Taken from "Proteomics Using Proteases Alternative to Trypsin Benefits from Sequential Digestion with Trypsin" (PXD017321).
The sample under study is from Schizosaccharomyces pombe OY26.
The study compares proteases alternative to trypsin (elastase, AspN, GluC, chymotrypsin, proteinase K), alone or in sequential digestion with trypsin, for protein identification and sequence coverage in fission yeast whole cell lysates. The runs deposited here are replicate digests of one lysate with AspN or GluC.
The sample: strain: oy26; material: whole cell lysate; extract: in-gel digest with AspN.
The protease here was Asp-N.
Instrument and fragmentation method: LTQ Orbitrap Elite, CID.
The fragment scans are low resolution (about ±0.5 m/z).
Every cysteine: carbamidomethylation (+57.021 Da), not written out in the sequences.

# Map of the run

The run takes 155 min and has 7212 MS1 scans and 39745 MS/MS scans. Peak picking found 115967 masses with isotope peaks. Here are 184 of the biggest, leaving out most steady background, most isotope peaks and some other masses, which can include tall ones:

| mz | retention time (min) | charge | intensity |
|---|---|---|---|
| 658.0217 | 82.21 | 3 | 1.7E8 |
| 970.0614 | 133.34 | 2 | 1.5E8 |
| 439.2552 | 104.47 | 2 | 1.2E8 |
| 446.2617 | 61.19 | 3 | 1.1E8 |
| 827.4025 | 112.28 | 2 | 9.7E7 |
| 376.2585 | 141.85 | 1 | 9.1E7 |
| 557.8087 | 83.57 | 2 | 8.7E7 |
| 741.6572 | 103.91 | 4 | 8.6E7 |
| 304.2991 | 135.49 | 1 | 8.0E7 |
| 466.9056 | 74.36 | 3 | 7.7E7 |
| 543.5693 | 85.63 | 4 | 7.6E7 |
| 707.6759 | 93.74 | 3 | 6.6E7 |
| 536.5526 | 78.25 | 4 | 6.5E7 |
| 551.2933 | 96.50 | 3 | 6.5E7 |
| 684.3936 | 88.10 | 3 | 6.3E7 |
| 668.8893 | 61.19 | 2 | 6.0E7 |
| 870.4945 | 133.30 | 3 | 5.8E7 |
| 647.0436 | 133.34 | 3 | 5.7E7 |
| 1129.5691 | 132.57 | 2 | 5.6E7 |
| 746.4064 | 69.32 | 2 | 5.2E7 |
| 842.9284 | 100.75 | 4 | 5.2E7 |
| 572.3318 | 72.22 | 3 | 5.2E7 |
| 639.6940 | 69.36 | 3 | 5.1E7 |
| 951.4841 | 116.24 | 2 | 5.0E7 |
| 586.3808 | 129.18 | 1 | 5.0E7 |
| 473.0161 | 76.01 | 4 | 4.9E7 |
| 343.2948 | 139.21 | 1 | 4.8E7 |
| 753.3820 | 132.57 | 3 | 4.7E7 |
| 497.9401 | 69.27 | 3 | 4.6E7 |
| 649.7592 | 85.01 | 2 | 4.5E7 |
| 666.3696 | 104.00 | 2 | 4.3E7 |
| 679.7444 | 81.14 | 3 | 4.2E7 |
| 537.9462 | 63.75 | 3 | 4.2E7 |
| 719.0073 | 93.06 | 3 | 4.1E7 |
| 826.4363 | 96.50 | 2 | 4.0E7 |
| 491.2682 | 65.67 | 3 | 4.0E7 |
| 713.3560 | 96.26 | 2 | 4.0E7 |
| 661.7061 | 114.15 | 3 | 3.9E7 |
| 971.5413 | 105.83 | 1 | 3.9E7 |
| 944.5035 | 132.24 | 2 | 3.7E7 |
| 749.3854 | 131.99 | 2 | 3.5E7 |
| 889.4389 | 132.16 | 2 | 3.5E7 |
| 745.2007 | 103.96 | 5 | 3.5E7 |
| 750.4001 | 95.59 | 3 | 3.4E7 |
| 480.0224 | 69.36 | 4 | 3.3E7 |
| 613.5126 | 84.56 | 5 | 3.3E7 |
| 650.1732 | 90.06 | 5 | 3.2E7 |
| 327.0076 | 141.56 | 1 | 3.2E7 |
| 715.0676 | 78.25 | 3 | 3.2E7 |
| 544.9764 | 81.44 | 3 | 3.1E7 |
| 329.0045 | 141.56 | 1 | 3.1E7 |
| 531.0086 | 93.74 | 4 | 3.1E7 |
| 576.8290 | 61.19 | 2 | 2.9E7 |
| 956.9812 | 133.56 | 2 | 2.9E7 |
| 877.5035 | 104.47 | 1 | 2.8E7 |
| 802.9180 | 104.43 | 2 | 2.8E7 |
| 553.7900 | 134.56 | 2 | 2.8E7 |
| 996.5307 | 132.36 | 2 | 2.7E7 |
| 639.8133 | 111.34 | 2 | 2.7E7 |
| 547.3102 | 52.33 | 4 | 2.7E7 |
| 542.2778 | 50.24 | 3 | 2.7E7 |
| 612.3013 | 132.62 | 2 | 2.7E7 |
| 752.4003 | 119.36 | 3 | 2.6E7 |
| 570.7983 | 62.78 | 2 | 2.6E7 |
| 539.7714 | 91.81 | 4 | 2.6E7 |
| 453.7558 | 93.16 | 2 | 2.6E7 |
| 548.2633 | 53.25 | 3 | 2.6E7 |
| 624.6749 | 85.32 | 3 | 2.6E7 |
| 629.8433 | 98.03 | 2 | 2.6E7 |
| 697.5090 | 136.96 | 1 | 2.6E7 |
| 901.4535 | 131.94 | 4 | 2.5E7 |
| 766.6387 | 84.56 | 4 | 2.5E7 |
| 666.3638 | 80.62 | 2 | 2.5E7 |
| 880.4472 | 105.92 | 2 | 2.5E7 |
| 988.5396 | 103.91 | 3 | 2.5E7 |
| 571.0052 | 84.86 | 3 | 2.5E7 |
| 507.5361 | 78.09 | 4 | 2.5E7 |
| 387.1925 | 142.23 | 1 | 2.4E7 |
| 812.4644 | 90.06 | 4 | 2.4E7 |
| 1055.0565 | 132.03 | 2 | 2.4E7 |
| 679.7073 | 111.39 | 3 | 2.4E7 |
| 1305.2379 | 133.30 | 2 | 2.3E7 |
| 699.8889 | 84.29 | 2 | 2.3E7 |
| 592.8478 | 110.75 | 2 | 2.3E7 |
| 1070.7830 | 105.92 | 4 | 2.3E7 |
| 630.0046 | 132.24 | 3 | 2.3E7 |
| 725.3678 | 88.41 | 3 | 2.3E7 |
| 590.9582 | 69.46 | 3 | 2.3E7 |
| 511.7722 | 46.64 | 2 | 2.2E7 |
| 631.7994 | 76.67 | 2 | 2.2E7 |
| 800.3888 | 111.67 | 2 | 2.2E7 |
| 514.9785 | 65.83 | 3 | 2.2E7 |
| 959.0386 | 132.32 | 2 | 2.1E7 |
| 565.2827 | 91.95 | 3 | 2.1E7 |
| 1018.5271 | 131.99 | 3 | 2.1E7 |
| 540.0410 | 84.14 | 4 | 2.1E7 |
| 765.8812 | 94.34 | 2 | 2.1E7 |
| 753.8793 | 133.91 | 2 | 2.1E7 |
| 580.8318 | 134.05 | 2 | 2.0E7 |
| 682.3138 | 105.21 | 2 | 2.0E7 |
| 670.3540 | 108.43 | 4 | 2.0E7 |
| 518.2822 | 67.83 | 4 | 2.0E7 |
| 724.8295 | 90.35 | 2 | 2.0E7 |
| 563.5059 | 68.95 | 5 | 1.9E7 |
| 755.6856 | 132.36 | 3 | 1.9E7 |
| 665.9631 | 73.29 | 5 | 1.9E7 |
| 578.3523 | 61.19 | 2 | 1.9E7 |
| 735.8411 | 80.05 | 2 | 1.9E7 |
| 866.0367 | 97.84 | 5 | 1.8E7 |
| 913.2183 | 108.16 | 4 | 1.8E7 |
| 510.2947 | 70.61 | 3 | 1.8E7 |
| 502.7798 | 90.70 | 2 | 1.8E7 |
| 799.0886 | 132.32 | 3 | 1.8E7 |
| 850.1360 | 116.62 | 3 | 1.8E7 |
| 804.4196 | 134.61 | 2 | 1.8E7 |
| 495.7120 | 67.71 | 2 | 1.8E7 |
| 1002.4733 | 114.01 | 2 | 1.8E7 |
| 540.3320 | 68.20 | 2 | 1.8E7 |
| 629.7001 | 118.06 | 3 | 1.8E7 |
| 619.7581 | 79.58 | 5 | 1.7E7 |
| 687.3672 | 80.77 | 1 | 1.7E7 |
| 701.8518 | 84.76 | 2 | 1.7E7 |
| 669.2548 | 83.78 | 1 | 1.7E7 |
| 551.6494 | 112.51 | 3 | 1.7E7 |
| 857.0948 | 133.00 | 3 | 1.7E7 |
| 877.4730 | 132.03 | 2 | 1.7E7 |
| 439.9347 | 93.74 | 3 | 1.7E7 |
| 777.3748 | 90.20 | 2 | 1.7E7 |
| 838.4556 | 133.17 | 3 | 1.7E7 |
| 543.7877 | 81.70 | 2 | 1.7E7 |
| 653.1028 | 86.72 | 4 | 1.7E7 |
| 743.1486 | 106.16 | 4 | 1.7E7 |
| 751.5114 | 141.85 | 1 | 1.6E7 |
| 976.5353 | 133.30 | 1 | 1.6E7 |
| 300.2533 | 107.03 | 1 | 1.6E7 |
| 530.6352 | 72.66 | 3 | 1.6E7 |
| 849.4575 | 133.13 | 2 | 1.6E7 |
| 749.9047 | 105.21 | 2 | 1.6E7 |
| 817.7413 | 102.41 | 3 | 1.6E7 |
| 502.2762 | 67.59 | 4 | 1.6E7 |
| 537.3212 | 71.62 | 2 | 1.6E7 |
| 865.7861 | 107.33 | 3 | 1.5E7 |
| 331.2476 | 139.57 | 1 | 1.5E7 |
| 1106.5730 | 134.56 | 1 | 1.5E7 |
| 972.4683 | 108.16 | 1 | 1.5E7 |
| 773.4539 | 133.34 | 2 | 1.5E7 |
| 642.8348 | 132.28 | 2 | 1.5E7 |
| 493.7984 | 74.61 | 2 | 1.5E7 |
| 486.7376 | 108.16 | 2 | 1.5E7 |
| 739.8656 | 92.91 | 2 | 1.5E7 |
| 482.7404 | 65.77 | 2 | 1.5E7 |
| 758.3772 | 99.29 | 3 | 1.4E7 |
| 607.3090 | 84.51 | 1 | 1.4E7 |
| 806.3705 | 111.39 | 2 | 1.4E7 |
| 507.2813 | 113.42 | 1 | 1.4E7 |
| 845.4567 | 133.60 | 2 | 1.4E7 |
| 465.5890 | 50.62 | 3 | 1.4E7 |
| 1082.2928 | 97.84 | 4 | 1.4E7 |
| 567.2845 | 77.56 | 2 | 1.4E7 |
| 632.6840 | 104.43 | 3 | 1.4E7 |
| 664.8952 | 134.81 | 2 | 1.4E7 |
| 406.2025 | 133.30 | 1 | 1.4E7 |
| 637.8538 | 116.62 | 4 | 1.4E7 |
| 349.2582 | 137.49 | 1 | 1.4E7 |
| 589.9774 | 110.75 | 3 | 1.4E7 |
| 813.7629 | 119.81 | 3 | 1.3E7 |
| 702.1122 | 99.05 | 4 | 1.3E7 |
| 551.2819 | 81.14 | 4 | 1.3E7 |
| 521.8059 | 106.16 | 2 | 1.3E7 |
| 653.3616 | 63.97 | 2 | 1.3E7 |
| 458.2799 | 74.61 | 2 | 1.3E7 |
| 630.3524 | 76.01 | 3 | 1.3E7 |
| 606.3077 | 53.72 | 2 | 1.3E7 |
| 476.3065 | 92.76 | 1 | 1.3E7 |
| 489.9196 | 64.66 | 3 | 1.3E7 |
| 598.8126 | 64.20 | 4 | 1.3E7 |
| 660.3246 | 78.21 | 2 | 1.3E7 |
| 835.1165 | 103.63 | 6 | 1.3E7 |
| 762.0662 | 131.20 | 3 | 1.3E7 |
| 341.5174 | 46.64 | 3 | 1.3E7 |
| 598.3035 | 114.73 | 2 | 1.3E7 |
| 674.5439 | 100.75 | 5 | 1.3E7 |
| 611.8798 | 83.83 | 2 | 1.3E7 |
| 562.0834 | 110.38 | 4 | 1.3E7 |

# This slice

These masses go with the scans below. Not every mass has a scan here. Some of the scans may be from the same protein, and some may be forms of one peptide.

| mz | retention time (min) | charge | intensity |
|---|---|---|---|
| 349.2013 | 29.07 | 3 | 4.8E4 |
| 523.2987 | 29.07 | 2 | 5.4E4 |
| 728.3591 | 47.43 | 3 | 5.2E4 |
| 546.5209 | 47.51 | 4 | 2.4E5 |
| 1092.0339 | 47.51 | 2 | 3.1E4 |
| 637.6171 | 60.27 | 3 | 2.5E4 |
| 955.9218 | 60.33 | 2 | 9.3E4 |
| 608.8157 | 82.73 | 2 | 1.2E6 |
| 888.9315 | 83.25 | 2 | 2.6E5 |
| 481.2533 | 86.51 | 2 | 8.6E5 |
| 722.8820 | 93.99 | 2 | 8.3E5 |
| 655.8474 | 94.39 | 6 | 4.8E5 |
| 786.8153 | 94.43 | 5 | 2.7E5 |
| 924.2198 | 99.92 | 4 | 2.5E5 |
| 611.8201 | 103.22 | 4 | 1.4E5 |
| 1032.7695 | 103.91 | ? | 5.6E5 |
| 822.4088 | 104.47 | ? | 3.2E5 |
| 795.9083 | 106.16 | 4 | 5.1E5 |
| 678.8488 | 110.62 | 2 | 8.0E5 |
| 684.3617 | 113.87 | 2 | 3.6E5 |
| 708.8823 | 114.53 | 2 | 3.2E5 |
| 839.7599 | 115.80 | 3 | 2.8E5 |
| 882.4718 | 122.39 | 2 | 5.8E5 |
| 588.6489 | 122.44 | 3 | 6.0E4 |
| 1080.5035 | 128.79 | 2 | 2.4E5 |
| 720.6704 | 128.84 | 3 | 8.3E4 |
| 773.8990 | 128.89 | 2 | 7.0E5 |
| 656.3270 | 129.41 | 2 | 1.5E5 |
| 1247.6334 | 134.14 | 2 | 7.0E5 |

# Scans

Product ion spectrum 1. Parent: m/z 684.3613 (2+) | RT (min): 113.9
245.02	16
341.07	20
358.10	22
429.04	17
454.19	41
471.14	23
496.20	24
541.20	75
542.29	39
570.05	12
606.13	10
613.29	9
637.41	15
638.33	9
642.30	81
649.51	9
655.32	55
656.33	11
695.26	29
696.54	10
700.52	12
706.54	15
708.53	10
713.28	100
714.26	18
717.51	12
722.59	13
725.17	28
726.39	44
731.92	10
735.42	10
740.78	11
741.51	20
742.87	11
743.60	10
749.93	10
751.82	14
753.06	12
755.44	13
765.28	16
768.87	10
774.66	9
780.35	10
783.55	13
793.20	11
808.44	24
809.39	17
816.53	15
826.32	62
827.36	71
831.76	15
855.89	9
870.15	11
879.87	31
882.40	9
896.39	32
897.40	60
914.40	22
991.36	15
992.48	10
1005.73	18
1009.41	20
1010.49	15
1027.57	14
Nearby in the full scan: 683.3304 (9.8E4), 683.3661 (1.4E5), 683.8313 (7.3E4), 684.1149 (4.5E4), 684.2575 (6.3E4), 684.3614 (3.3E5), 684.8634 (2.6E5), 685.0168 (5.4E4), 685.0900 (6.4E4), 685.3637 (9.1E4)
Match: DELLALATSLNAH (confident, 99%)
Fragment matches: {"245.02": "b(2)", "341.07": "y(3)", "358.10": "b(3)", "454.19": "y(4)", "471.14": "b(4)", "541.20": "y(5)", "642.30": "y(6)", "655.32": "b(6)", "656.33": "b(6) isotope", "695.26": "y(7)-H2O", "713.28": "y(7)", "714.26": "y(7) isotope", "726.39": "b(7)", "826.32": "y(8)", "827.36": "b(8)", "896.39": "b(9)-H2O", "897.40": "y(9)", "914.40": "b(9)", "1009.41": "b(10)-H2O", "1010.49": "y(10)", "1027.57": "b(10)"}

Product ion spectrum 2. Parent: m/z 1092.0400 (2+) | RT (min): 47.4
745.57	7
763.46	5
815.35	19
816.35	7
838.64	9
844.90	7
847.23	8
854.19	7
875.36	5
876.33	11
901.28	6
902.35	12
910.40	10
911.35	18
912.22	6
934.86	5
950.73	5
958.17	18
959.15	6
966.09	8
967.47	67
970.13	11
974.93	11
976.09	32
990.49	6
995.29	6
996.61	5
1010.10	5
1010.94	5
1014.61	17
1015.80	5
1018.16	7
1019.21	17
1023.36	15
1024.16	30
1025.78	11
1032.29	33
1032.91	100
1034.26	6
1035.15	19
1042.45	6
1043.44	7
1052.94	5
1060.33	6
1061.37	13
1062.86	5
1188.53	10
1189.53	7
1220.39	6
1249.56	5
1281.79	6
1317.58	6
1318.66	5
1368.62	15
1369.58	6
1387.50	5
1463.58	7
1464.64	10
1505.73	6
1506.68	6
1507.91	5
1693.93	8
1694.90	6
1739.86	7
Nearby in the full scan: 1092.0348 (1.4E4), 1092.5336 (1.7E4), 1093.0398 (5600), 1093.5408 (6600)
Match: DEAKSFHSSAKFQTEKEIT (fairly confident, 90%)
Fragment matches: {"815.35": "b(7)", "816.35": "b(7) isotope", "902.35": "b(8)", "911.35": "b(16)^2+", "970.13": "y(17)^2+", "976.09": "b(17)^2+", "1032.91": "b(18)^2+", "1042.45": "b(10)-H2O", "1043.44": "b(10)-NH3", "1060.33": "b(10)", "1188.53": "b(11)", "1189.53": "b(11) isotope", "1281.79": "y(11)", "1317.58": "b(12)-H2O", "1368.62": "y(12)", "1369.58": "y(12) isotope", "1463.58": "b(13)", "1505.73": "y(13)", "1506.68": "y(13) isotope", "1739.86": "y(15)"}

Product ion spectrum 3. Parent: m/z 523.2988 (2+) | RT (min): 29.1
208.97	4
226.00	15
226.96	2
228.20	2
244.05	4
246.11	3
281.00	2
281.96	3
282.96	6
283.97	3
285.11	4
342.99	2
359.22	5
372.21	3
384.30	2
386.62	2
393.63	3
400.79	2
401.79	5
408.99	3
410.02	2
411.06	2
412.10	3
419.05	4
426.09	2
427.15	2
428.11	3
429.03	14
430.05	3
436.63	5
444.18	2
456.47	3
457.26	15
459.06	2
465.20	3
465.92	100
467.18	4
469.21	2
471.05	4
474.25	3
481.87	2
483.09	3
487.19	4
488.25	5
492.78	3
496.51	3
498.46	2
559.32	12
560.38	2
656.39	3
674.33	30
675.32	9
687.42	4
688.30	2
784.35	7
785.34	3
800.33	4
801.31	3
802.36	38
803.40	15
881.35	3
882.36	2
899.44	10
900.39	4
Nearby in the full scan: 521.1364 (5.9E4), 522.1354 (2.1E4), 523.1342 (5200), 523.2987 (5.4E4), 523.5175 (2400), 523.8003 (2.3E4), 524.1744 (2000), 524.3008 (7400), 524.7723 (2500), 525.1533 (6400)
Match: DKKDAEIVK (confident, 99%)
Fragment matches: {"226.00": "b(2)-H2O", "244.05": "b(2)", "246.11": "y(2)", "359.22": "y(3)", "372.21": "b(3)", "457.26": "y(8)-H2O^2+ or y(8)-NH3^2+", "465.92": "y(8)^2+", "469.21": "b(4)-H2O", "487.19": "b(4)", "488.25": "y(4)", "559.32": "y(5)", "560.38": "y(5) isotope", "656.39": "y(6)-H2O", "674.33": "y(6)", "675.32": "y(6) isotope", "687.42": "b(6)", "688.30": "b(6) isotope", "784.35": "y(7)-H2O", "800.33": "b(7)", "801.31": "b(7) isotope", "802.36": "y(7)", "803.40": "y(7) isotope", "881.35": "b(8)-H2O", "899.44": "b(8)", "900.39": "b(8) isotope"}

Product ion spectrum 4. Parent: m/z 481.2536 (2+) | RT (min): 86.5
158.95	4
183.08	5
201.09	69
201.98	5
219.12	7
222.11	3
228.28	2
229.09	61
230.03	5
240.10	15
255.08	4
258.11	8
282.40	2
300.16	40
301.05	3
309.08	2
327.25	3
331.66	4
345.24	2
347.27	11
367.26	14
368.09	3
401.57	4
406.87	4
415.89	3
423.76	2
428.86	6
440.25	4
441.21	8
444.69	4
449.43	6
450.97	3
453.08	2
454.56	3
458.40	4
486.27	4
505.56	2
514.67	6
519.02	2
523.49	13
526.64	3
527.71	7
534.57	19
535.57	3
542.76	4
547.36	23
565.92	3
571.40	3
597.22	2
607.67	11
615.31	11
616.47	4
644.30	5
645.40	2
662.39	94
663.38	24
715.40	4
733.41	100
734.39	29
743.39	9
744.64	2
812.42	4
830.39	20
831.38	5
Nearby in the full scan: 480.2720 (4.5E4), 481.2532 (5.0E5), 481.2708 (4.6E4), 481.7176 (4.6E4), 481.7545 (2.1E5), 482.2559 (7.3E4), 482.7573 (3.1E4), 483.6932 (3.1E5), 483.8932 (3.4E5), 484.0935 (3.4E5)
Match: DLAWEKSL (confident, 99%)
Fragment matches: {"201.09": "a(2)", "219.12": "y(2)", "229.09": "b(2)", "300.16": "b(3)", "347.27": "y(3)", "367.26": "y(6)^2+", "423.76": "y(7)^2+", "486.27": "b(4)", "597.22": "b(5)-H2O", "615.31": "b(5)", "616.47": "b(5) isotope", "644.30": "y(5)-H2O", "662.39": "y(5)", "663.38": "y(5) isotope", "733.41": "y(6)", "734.39": "y(6) isotope", "743.39": "b(6)", "812.42": "b(7)-H2O", "830.39": "b(7)", "831.38": "b(7) isotope"}

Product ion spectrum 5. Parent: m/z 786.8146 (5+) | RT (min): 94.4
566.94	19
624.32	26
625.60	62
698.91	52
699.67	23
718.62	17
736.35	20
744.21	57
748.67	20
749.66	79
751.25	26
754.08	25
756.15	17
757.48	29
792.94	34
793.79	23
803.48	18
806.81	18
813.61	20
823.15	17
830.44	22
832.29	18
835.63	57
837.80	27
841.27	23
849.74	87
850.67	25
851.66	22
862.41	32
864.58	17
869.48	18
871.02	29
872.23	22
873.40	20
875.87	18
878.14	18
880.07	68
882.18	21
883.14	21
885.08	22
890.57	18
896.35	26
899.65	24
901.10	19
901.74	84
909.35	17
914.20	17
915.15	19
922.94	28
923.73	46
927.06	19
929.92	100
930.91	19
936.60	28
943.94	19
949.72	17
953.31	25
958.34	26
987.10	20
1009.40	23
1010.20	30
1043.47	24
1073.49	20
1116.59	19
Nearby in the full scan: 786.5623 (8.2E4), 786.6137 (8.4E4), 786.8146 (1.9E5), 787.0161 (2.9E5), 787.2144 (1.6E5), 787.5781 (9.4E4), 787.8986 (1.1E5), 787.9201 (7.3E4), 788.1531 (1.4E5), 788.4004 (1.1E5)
Match: DVLSAVKACLEEKKISEALFLSTFGGKECRKCVR as its M+1 isotope (fairly confident, 90%)
Fragment matches: {"625.60": "y(10)^2+", "698.91": "y(11)^2+", "792.94": "y(13)^2+", "1116.59": "b(20)^2+"}

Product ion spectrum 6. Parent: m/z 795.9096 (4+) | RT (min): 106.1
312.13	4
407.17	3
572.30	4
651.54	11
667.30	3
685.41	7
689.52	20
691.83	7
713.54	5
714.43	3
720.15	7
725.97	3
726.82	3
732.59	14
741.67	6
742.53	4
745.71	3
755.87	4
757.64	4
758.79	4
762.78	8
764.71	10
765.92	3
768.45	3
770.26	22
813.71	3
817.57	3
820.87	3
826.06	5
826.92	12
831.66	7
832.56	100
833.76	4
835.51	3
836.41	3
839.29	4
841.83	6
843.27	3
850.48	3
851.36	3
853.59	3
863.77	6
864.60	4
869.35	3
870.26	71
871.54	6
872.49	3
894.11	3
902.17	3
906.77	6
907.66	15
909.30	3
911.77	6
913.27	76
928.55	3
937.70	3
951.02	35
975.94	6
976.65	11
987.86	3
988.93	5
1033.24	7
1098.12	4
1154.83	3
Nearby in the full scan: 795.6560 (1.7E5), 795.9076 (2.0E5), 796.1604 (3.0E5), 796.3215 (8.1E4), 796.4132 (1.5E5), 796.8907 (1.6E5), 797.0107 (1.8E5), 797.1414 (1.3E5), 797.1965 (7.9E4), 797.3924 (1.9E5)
Match: DTLLELWNENPESQKPVGSIDVKTRFY as its M+2 isotope (confident, 98%)
Fragment matches: {"572.30": "b(5)", "685.41": "b(6)", "689.52": "y(18)^3+", "762.78": "b(13)-H2O^2+ or b(13)-NH3^2+", "770.26": "y(20)^3+", "832.56": "y(21)^3+", "870.26": "y(22)^3+", "871.54": "b(7)", "872.49": "b(7) isotope", "913.27": "y(23)^3+", "928.55": "y(7)", "951.02": "b(25)^3+", "1033.24": "y(18)^2+", "1154.83": "y(20)^2+"}

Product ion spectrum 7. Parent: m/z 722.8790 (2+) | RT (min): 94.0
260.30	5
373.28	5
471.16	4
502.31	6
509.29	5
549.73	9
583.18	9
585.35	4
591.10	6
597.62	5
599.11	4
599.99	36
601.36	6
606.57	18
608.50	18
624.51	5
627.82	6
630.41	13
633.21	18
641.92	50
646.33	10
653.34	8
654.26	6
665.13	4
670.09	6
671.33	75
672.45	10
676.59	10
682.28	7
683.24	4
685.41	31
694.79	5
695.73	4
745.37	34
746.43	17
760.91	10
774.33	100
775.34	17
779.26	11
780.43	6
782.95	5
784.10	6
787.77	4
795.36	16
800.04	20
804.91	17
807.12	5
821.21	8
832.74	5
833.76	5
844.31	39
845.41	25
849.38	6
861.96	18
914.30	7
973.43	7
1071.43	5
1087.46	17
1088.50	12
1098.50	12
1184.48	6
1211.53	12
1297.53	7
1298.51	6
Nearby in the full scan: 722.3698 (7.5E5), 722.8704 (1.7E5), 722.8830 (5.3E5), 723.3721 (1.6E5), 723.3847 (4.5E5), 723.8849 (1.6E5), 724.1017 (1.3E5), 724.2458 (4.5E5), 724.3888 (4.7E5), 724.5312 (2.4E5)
Match: DFNRLQPNLLASG (confident, 99%)
Fragment matches: {"549.73": "b(9)^2+", "606.57": "b(10)^2+", "641.92": "b(11)^2+", "646.33": "b(5)", "653.34": "y(7)-H2O", "671.33": "y(7)", "672.45": "y(7) isotope", "685.41": "b(12)^2+", "774.33": "b(6)", "775.34": "b(6) isotope", "1098.50": "b(9)", "1211.53": "b(10)"}

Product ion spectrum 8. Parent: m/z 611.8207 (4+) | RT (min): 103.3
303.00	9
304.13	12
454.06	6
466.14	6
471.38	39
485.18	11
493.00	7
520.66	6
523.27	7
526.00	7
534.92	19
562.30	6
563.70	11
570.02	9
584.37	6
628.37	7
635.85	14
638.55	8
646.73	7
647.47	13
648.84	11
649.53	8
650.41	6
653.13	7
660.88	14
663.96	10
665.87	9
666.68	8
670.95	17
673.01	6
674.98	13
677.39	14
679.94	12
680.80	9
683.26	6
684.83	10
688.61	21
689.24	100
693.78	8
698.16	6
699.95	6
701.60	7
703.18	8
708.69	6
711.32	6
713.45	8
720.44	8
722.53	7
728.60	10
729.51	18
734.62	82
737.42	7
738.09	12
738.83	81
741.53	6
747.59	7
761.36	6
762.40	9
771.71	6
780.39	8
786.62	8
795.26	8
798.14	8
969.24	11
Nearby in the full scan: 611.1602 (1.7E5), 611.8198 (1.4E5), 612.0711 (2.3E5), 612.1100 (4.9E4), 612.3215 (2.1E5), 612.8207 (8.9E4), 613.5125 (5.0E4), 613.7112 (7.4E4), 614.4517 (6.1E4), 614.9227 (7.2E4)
Match: DQCEHWIVGVTRLITLSKSTT (confident, 99%)
Fragment matches: {"485.18": "b(7)^2+", "523.27": "y(5)", "534.92": "b(8)^2+", "660.88": "y(12)^2+", "689.24": "y(13)^2+", "720.44": "y(7)-NH3", "734.62": "y(19)^3+", "737.42": "y(7)", "738.83": "y(14)^2+", "741.53": "b(12)^2+", "795.26": "y(15)^2+", "798.14": "b(13)^2+", "969.24": "b(7)"}

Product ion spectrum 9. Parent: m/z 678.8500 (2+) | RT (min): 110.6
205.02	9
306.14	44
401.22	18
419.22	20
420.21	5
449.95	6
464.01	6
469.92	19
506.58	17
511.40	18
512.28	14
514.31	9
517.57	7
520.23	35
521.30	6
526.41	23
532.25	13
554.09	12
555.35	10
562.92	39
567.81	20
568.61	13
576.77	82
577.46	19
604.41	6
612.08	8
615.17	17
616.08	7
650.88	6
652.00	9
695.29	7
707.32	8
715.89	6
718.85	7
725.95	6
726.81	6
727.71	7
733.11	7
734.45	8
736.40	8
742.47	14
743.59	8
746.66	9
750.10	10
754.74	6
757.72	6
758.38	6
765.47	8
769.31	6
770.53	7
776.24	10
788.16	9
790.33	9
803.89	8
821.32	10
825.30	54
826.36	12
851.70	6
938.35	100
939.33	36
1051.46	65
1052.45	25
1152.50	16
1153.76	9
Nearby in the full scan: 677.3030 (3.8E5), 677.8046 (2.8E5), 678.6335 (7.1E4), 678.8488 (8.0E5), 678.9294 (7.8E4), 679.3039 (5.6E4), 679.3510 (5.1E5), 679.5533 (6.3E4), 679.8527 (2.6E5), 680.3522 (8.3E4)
Match: DDNRNPIILTW (confident, 99%)
Fragment matches: {"205.02": "y(1)", "306.14": "y(2)", "401.22": "y(3)-H2O", "419.22": "y(3)", "420.21": "y(3) isotope", "469.92": "b(8)^2+", "514.31": "y(4)-H2O", "526.41": "b(9)^2+", "532.25": "y(4)", "576.77": "b(10)^2+", "615.17": "b(5)", "616.08": "b(5) isotope", "695.29": "b(6)-NH3", "742.47": "y(6)", "743.59": "y(6) isotope", "825.30": "b(7)", "826.36": "b(7) isotope", "938.35": "b(8)", "939.33": "b(8) isotope", "1051.46": "b(9)", "1052.45": "b(9) isotope", "1152.50": "b(10)"}

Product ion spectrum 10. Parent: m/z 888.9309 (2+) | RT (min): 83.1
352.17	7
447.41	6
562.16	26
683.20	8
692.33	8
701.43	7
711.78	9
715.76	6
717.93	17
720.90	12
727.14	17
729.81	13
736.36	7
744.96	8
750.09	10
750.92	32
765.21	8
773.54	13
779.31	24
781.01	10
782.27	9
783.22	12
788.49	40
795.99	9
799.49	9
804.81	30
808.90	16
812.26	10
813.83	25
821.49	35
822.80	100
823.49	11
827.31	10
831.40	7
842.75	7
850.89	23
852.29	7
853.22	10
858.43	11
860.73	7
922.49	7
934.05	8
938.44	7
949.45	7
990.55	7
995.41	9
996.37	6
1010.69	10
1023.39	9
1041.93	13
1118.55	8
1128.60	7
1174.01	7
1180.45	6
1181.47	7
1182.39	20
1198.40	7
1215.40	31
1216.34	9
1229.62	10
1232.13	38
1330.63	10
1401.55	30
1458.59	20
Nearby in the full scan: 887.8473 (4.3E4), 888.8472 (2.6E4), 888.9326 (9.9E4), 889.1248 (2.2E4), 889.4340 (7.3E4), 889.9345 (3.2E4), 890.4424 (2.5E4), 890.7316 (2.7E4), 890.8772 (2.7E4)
Match: DVHPLPPPSTSTTAGWN (confident, 99%)
Fragment matches: {"352.17": "b(3)", "562.16": "b(5)", "701.43": "b(14)^2+", "729.81": "b(15)^2+", "736.36": "y(7)", "782.27": "y(15)^2+", "822.80": "b(16)^2+", "831.40": "y(16)^2+", "853.22": "b(8)", "922.49": "b(9)-H2O", "1023.39": "b(10)-H2O", "1128.60": "b(11)", "1198.40": "y(12)-NH3", "1215.40": "y(12)", "1216.34": "y(12) isotope", "1229.62": "b(12)", "1330.63": "b(13)", "1401.55": "b(14)", "1458.59": "b(15)"}

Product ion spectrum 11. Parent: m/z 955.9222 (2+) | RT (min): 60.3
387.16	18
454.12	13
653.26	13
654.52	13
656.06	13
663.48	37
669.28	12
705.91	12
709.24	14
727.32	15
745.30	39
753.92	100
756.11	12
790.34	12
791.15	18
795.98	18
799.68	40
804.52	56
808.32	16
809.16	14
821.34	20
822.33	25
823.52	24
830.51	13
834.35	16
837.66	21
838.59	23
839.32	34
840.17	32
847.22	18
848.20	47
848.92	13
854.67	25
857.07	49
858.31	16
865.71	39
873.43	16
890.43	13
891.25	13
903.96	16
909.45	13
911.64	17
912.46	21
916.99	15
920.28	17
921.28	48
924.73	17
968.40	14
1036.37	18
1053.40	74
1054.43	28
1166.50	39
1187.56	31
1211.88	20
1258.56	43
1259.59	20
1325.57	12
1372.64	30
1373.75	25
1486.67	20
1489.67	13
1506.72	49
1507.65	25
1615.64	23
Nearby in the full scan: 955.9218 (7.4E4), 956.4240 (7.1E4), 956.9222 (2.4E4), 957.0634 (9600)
Match: DSTTPNELSKNANNENY (confident, 99%)
Fragment matches: {"387.16": "b(4)-H2O", "653.26": "y(5)", "727.32": "b(7)-H2O", "745.30": "b(7)", "753.92": "y(13)^2+", "804.52": "y(14)^2+", "808.32": "b(15)^2+", "821.34": "y(7)-NH3", "1053.40": "y(9)", "1054.43": "y(9) isotope", "1166.50": "y(10)", "1187.56": "b(11)", "1258.56": "b(12)", "1259.59": "b(12) isotope", "1372.64": "b(13)", "1373.75": "b(13) isotope", "1486.67": "b(14)", "1489.67": "y(13)-NH3", "1506.72": "y(13)", "1507.65": "y(13) isotope", "1615.64": "b(15)"}

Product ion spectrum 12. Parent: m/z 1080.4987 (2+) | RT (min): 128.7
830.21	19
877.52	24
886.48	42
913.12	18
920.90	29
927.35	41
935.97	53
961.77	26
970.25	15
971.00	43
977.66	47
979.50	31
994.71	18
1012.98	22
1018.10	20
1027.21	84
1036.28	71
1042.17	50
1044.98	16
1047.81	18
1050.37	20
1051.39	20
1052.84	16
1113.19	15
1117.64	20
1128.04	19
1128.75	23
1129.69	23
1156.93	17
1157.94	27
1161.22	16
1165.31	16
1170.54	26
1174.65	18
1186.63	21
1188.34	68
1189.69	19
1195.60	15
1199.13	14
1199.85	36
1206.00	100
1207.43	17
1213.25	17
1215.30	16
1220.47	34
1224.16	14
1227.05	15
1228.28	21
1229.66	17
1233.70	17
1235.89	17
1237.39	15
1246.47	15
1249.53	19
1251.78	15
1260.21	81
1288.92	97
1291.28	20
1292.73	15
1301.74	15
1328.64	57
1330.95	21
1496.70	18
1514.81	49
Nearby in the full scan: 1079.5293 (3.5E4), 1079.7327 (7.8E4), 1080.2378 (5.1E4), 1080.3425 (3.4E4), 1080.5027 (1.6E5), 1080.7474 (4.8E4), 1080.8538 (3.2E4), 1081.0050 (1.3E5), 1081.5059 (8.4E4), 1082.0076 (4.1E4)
Match: DDDSSFYGKLAESVQEVSIA (fairly confident, 90%)
Fragment matches: {"961.77": "y(9)", "1036.28": "b(19)^2+", "1128.75": "b(10)", "1199.85": "b(11)", "1328.64": "b(12)", "1330.95": "y(13)", "1514.81": "b(14)"}

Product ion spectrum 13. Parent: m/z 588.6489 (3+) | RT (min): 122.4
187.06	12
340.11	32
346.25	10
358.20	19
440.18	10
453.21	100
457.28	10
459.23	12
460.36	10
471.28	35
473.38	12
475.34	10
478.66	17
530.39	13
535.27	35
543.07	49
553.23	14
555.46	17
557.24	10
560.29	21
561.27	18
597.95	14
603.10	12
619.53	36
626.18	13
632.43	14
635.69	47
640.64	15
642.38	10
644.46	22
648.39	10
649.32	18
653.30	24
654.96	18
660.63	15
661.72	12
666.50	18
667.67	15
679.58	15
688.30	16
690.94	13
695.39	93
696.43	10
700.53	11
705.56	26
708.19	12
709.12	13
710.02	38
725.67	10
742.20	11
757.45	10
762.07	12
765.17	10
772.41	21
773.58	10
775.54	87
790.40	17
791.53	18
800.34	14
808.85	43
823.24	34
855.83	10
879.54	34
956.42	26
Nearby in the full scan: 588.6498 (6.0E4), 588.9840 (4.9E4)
Match: DVMIANAGIAIPHLSLE (confident, 99%)
Fragment matches: {"187.06": "a(2)", "346.25": "b(3)", "459.23": "b(4)", "530.39": "b(5)", "535.27": "b(11)^2+", "644.46": "b(6) or y(13)-H2O^2+", "695.39": "y(6)", "696.43": "y(6) isotope", "709.12": "b(14)^2+", "710.02": "y(14)^2+", "772.41": "b(8)", "773.58": "b(8) isotope", "775.54": "y(15)^2+", "808.85": "b(16)^2+", "879.54": "y(8)", "956.42": "b(10)"}

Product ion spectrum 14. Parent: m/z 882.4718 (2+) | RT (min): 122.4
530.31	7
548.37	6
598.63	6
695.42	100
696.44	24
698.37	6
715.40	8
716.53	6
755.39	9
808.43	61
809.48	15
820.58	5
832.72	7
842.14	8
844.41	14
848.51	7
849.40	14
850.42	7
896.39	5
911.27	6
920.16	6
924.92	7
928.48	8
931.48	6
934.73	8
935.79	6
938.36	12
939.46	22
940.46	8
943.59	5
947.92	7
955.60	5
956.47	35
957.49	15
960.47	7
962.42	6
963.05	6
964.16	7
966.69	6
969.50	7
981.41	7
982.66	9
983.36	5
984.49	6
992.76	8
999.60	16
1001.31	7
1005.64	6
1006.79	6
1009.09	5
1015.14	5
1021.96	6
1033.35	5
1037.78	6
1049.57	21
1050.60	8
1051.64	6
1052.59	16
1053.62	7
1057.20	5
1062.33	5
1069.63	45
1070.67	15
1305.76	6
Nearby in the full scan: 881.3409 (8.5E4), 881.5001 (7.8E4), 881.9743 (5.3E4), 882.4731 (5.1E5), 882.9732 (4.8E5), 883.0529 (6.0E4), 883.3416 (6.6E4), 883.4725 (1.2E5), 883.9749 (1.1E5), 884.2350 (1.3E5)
Same neutral mass as scan 13, in a different charge state and at about the same time. Shared peaks include scan 13's b(5), b(10) and y(6).
Match: DVMIANAGIAIPHLSLE (fairly confident, 90%)
Fragment matches: {"530.31": "b(5)", "695.42": "y(6)", "696.44": "y(6) isotope", "698.37": "b(7)-NH3", "715.40": "b(7)", "755.39": "b(8)-NH3", "808.43": "y(7)", "809.48": "y(7) isotope", "928.48": "a(10)", "938.36": "b(10)-H2O", "939.46": "b(10)-NH3", "940.46": "b(10)-NH3 isotope", "956.47": "b(10)", "957.49": "b(10) isotope", "992.76": "y(9)", "1049.57": "y(10)", "1050.60": "y(10) isotope", "1052.59": "b(11)-NH3", "1053.62": "b(11)-NH3 isotope", "1069.63": "b(11)", "1070.67": "b(11) isotope", "1305.76": "y(13)"}

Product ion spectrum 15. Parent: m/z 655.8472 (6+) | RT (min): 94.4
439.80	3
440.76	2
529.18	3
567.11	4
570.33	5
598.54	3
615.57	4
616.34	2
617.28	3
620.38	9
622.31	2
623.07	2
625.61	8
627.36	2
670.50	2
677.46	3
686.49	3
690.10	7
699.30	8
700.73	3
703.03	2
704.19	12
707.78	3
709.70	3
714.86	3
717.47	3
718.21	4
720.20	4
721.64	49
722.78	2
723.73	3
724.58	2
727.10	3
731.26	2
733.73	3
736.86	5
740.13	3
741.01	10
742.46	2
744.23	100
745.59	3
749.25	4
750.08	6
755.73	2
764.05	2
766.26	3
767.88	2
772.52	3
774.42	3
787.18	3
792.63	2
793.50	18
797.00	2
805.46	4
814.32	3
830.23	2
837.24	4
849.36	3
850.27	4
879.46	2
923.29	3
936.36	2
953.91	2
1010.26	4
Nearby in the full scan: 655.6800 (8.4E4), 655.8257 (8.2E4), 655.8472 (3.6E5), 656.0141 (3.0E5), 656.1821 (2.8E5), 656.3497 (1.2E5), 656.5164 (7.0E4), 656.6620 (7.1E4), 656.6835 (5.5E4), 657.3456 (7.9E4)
Match: DVLSAVKACLEEKKISEALFLSTFGGKECRKCVR as its M+1 isotope (fairly confident, 90%)
Fragment matches: {"625.61": "y(10)^2+", "699.30": "y(11)^2+"}

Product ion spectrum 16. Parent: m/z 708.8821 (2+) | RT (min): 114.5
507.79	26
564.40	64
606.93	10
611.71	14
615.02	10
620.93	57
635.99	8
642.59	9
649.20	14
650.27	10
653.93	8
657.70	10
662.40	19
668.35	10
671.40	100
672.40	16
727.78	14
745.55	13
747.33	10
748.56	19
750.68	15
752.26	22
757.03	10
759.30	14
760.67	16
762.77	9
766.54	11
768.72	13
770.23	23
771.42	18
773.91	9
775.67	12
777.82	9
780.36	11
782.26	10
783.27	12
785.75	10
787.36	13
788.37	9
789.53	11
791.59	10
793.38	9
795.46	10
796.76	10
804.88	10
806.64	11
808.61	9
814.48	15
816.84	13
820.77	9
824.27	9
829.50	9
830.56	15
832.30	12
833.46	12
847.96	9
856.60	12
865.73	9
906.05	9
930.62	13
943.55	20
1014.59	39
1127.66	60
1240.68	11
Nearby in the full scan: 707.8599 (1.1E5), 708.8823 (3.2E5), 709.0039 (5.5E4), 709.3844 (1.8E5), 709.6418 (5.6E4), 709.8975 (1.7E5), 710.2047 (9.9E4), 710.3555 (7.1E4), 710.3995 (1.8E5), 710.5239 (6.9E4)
Match: DLEKNITEALLTG (fairly confident, 85%)
Fragment matches: {"564.40": "b(10)^2+", "620.93": "b(11)^2+", "671.40": "b(12)^2+", "814.48": "b(7)", "943.55": "b(8)", "1014.59": "b(9)", "1127.66": "b(10)", "1240.68": "b(11)"}

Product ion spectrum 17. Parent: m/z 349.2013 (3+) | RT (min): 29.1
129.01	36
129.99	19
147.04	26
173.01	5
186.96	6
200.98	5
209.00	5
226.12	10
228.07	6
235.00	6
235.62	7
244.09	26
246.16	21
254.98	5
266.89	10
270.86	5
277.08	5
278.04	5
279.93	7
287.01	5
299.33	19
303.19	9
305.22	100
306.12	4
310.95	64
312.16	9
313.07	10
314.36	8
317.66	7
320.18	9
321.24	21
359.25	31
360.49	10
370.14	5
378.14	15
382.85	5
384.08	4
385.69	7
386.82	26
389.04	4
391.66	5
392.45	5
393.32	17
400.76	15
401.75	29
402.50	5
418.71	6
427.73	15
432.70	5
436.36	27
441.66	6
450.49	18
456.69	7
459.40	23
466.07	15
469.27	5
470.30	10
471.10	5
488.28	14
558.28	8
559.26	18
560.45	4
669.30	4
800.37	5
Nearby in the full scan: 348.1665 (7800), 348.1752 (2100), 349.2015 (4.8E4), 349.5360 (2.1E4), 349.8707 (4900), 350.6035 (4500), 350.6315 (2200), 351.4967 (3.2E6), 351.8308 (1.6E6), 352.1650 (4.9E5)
Same neutral mass as scan 3, at another charge and at about the same time. The peaks in common include scan 3's b(7), y(2), y(3), y(4), y(5) and y(8)^2+.
Match: DKKDAEIVK (confident, 99%)
Fragment matches: {"129.01": "y(1)-H2O", "147.04": "y(1)", "226.12": "b(2)-H2O", "244.09": "b(2) or b(4)^2+", "246.16": "y(2)", "310.95": "y(8)^3+", "359.25": "y(3)", "400.76": "b(7)^2+", "401.75": "y(7)^2+", "450.49": "b(8)^2+", "466.07": "y(8)^2+", "470.30": "y(4)-H2O", "488.28": "y(4)", "558.28": "b(5)", "559.26": "y(5)", "560.45": "y(5) isotope", "669.30": "b(6)-H2O", "800.37": "b(7)"}

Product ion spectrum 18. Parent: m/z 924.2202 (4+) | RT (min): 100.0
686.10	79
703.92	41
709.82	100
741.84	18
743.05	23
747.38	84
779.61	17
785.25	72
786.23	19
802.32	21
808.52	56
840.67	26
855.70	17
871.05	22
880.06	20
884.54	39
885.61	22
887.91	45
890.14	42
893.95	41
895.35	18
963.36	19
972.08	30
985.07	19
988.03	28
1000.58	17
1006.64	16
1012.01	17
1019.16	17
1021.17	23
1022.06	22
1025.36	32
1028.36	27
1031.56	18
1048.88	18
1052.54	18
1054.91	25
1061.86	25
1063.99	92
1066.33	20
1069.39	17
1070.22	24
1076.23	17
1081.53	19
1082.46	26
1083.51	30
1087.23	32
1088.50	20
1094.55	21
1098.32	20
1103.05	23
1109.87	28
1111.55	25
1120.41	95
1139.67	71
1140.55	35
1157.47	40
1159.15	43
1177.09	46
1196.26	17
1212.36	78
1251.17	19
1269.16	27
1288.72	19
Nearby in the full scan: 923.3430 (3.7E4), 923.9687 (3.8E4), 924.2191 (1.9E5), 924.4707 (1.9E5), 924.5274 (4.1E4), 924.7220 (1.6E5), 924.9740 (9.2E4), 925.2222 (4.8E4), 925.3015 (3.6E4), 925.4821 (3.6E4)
Match: DISKTATLAWSPRGVNDNQALLALGGYTGTEGSKNS as its M+1 isotope (leaning, 75%); alternatively DISKTATLAWSPRGVN(+0.98)DNQALLALGGYTGTEGSKNS (doubtful, 5%); alternatively DISKTATLAWSPRGVNDN(+0.98)QALLALGGYTGTEGSKNS (doubtful, 5%)
Fragment matches (top candidate): {"743.05": "b(14)^2+", "747.38": "b(21)^3+", "1028.36": "b(19)^2+", "1063.99": "b(20)^2+", "1082.46": "y(11)-H2O", "1120.41": "b(21)^2+", "1157.47": "y(12)", "1177.09": "b(22)^2+", "1212.36": "b(23)^2+"}

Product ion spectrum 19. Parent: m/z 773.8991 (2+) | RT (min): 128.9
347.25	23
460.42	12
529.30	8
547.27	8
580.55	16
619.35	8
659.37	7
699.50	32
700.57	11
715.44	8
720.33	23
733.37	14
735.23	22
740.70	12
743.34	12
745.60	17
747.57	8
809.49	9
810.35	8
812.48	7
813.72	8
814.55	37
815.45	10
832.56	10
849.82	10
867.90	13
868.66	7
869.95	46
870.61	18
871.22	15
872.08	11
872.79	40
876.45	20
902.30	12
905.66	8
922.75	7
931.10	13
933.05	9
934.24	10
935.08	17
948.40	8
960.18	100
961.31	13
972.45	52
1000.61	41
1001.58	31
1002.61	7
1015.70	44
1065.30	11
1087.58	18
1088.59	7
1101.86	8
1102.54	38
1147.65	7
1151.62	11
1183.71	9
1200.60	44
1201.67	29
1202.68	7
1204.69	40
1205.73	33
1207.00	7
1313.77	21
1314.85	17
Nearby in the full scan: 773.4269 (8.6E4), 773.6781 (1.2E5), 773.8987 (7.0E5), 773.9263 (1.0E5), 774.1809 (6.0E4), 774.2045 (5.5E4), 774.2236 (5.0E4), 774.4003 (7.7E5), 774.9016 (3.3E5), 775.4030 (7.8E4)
Match: DGGIGFWDPAAILKS (confident, 99%)
Fragment matches: {"347.25": "y(3)", "460.42": "y(4)", "529.30": "b(6)-H2O", "547.27": "b(6)", "659.37": "y(12)^2+", "699.50": "y(7)", "700.57": "y(7) isotope", "715.44": "b(7)-H2O", "733.37": "b(7)", "814.55": "y(8)", "815.45": "y(8) isotope", "1000.61": "y(9)", "1001.58": "y(9) isotope", "1087.58": "b(11)", "1088.59": "b(11) isotope", "1147.65": "y(10)", "1200.60": "b(12)", "1201.67": "b(12) isotope", "1204.69": "y(11)", "1205.73": "y(11) isotope", "1313.77": "b(13)", "1314.85": "b(13) isotope"}

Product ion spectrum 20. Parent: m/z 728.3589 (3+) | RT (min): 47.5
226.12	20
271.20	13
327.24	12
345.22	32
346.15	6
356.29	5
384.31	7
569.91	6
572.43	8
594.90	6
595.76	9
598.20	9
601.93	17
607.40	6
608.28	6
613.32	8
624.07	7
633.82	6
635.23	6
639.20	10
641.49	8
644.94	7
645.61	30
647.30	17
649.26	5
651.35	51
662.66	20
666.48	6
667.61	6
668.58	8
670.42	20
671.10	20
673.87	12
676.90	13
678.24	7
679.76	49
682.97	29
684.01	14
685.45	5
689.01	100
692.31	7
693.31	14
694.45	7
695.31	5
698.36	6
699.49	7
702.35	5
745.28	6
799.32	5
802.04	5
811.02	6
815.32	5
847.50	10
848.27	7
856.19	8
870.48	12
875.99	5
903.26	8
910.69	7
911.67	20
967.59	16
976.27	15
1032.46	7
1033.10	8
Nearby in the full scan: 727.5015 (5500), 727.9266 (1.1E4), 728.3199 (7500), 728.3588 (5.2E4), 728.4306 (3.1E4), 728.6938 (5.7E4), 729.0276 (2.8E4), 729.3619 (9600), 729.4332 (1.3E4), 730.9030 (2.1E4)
The same neutral mass as scan 2, at another charge and at about the same time. Shared peaks include scan 2's b(7), b(16)^2+ and b(17)^2+.
Match: DEAKSFHSSAKFQTEKEIT (confident, 99%)
Fragment matches: {"594.90": "b(11)^2+", "598.20": "y(10)^2+", "647.30": "y(17)^3+", "651.35": "b(17)^3+", "668.58": "b(12)^2+", "678.24": "b(6)", "689.01": "b(18)^3+", "702.35": "y(6)-H2O", "815.32": "b(7)", "847.50": "b(15)^2+", "870.48": "y(15)^2+", "911.67": "b(16)^2+", "976.27": "b(17)^2+"}

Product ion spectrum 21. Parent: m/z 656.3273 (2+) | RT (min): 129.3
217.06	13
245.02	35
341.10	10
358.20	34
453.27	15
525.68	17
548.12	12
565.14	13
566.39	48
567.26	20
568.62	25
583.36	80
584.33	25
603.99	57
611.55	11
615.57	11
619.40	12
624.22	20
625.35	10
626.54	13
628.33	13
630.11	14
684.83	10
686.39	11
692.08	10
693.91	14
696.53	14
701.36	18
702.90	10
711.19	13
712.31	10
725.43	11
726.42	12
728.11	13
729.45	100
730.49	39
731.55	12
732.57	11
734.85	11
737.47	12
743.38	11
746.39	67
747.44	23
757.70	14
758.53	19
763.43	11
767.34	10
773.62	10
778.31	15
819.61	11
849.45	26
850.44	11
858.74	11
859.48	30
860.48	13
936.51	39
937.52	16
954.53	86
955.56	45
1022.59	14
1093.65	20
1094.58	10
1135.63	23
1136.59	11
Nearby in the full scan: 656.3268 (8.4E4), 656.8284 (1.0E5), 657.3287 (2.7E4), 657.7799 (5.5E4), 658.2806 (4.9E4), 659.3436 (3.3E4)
Match: DELPGAYLYLAS (confident, 99%)
Fragment matches: {"217.06": "a(2)", "245.02": "b(2)", "358.20": "b(3)", "453.27": "y(4)", "566.39": "y(5)", "567.26": "y(5) isotope", "583.36": "b(6)", "584.33": "b(6) isotope", "729.45": "y(6)", "730.49": "y(6) isotope", "746.39": "b(7)", "747.44": "b(7) isotope", "859.48": "b(8)", "860.48": "b(8) isotope", "954.53": "y(9)", "955.56": "y(9) isotope", "1022.59": "b(9)", "1135.63": "b(10)", "1136.59": "b(10) isotope"}

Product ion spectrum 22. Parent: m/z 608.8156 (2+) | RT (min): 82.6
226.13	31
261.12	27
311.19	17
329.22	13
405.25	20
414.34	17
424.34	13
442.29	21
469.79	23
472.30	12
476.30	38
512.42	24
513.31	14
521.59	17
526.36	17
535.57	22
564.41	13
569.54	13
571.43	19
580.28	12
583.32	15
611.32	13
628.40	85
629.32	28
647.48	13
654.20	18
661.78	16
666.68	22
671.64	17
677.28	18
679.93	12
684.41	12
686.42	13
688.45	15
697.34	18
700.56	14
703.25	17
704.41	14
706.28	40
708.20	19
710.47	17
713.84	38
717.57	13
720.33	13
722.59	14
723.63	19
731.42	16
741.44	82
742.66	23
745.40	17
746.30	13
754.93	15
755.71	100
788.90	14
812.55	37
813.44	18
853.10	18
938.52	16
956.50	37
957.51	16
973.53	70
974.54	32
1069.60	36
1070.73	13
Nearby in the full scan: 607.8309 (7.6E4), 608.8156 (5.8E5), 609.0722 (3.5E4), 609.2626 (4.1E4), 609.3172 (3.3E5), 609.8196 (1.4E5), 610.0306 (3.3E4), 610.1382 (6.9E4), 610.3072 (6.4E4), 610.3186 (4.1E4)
Match: DKPMGVIAGSLE (confident, 99%)
Fragment matches: {"226.13": "b(2)-H2O", "261.12": "y(2)", "405.25": "y(4)", "472.30": "b(4)", "476.30": "y(5)", "611.32": "b(6)-NH3", "628.40": "b(6)", "629.32": "b(6) isotope", "688.45": "y(7)", "741.44": "b(7)", "745.40": "y(8)", "812.55": "b(8)", "813.44": "b(8) isotope", "938.52": "b(10)-H2O", "956.50": "b(10)", "957.51": "b(10) isotope", "973.53": "y(10)", "974.54": "y(10) isotope", "1069.60": "b(11)", "1070.73": "b(11) isotope"}

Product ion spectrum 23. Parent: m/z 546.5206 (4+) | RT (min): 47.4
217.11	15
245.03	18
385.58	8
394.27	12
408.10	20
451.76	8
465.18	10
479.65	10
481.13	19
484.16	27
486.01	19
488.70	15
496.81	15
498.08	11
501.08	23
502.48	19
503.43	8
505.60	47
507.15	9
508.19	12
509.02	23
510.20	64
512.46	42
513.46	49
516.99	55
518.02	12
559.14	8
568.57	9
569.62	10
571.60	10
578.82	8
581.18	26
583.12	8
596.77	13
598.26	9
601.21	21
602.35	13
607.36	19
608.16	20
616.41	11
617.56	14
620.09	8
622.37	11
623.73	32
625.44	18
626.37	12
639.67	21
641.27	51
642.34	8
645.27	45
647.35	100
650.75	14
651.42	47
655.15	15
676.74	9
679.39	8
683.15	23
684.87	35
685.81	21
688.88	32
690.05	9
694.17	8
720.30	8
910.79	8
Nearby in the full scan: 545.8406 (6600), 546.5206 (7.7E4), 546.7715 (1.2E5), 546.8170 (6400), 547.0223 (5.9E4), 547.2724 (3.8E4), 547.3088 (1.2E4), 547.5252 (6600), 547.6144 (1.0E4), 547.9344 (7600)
Same neutral mass as scan 20, at another charge and at about the same time. The peaks in common include that scan's b(17)^3+, b(18)^3+ and y(17)^3+.
Match: DEAKSFHSSAKFQTEKEIT (confident, 99%)
Fragment matches: {"217.11": "a(2)", "245.03": "b(2)", "451.76": "b(8)^2+", "623.73": "y(16)^3+", "641.27": "y(11)^2+", "647.35": "y(17)^3+", "651.42": "b(17)^3+", "684.87": "y(12)^2+", "688.88": "b(18)^3+", "720.30": "y(6)"}

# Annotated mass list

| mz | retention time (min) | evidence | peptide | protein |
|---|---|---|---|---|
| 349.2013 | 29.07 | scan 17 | DKKDAEIVK | sec31 |
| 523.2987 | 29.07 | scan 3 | DKKDAEIVK | sec31 |
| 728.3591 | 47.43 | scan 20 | DEAKSFHSSAKFQTEKEIT | sec31 |
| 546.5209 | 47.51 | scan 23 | DEAKSFHSSAKFQTEKEIT | sec31 |
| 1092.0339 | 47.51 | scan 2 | DEAKSFHSSAKFQTEKEIT | sec31 |
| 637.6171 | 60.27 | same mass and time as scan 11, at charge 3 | DSTTPNELSKNANNENY | sec31 |
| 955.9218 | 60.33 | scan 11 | DSTTPNELSKNANNENY | sec31 |
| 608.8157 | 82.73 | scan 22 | DKPMGVIAGSLE | sec31 |
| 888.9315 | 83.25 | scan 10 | DVHPLPPPSTSTTAGWN | sec31 |
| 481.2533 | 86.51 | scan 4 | DLAWEKSL | sec31 |
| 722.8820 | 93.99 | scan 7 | DFNRLQPNLLASG | sec31 |
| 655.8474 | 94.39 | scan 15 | DVLSAVKACLEEKKISEALFLSTFGGKECRKCVR as its M+1 isotope | sec31 |
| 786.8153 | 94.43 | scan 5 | DVLSAVKACLEEKKISEALFLSTFGGKECRKCVR as its M+1 isotope | sec31 |
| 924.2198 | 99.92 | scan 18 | DISKTATLAWSPRGVNDNQALLALGGYTGTEGSKNS as its M+1 isotope (uncertain) | sec31 |
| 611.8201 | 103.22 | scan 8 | DQCEHWIVGVTRLITLSKSTT | sec31 |
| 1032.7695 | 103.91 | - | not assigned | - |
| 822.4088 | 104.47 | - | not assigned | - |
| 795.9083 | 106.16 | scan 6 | DTLLELWNENPESQKPVGSIDVKTRFY as its M+2 isotope | sec31 |
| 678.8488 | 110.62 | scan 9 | DDNRNPIILTW | sec31 |
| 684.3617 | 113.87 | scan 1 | DELLALATSLNAH | sec31 |
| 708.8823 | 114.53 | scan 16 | DLEKNITEALLTG | sec31 |
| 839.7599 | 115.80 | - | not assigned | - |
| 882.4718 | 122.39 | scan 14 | DVMIANAGIAIPHLSLE | sou1 |
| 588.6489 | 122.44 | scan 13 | DVMIANAGIAIPHLSLE | sou1 |
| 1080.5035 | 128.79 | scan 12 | DDDSSFYGKLAESVQEVSIA | sec31 |
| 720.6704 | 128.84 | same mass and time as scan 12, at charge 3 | DDDSSFYGKLAESVQEVSIA | sec31 |
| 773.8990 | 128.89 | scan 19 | DGGIGFWDPAAILKS | sec31 |
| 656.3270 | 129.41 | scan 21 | DELPGAYLYLAS | sou1 |
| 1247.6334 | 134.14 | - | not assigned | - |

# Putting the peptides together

- Scans 1, 2, 3, 4, 5, 6, 7, 8, 9, 10, 11, 12, 15, 16, 17, 18, 19, 20, 22 and 23: 16 peptides of Protein transport protein sec31 (sec31, O13637). These scans cover residues 5-102, 124-136, 234-244, 417-435, 496-541, 553-599, 847-863, 1174-1186 and 1204-1224 of its 1224 residues.
- Scans 13, 14 and 21: 2 peptides of Sorbose reductase sou1 (sou1, Q9Y6Z9). These scans cover residues 90-106 and 224-235 of its 255 residues.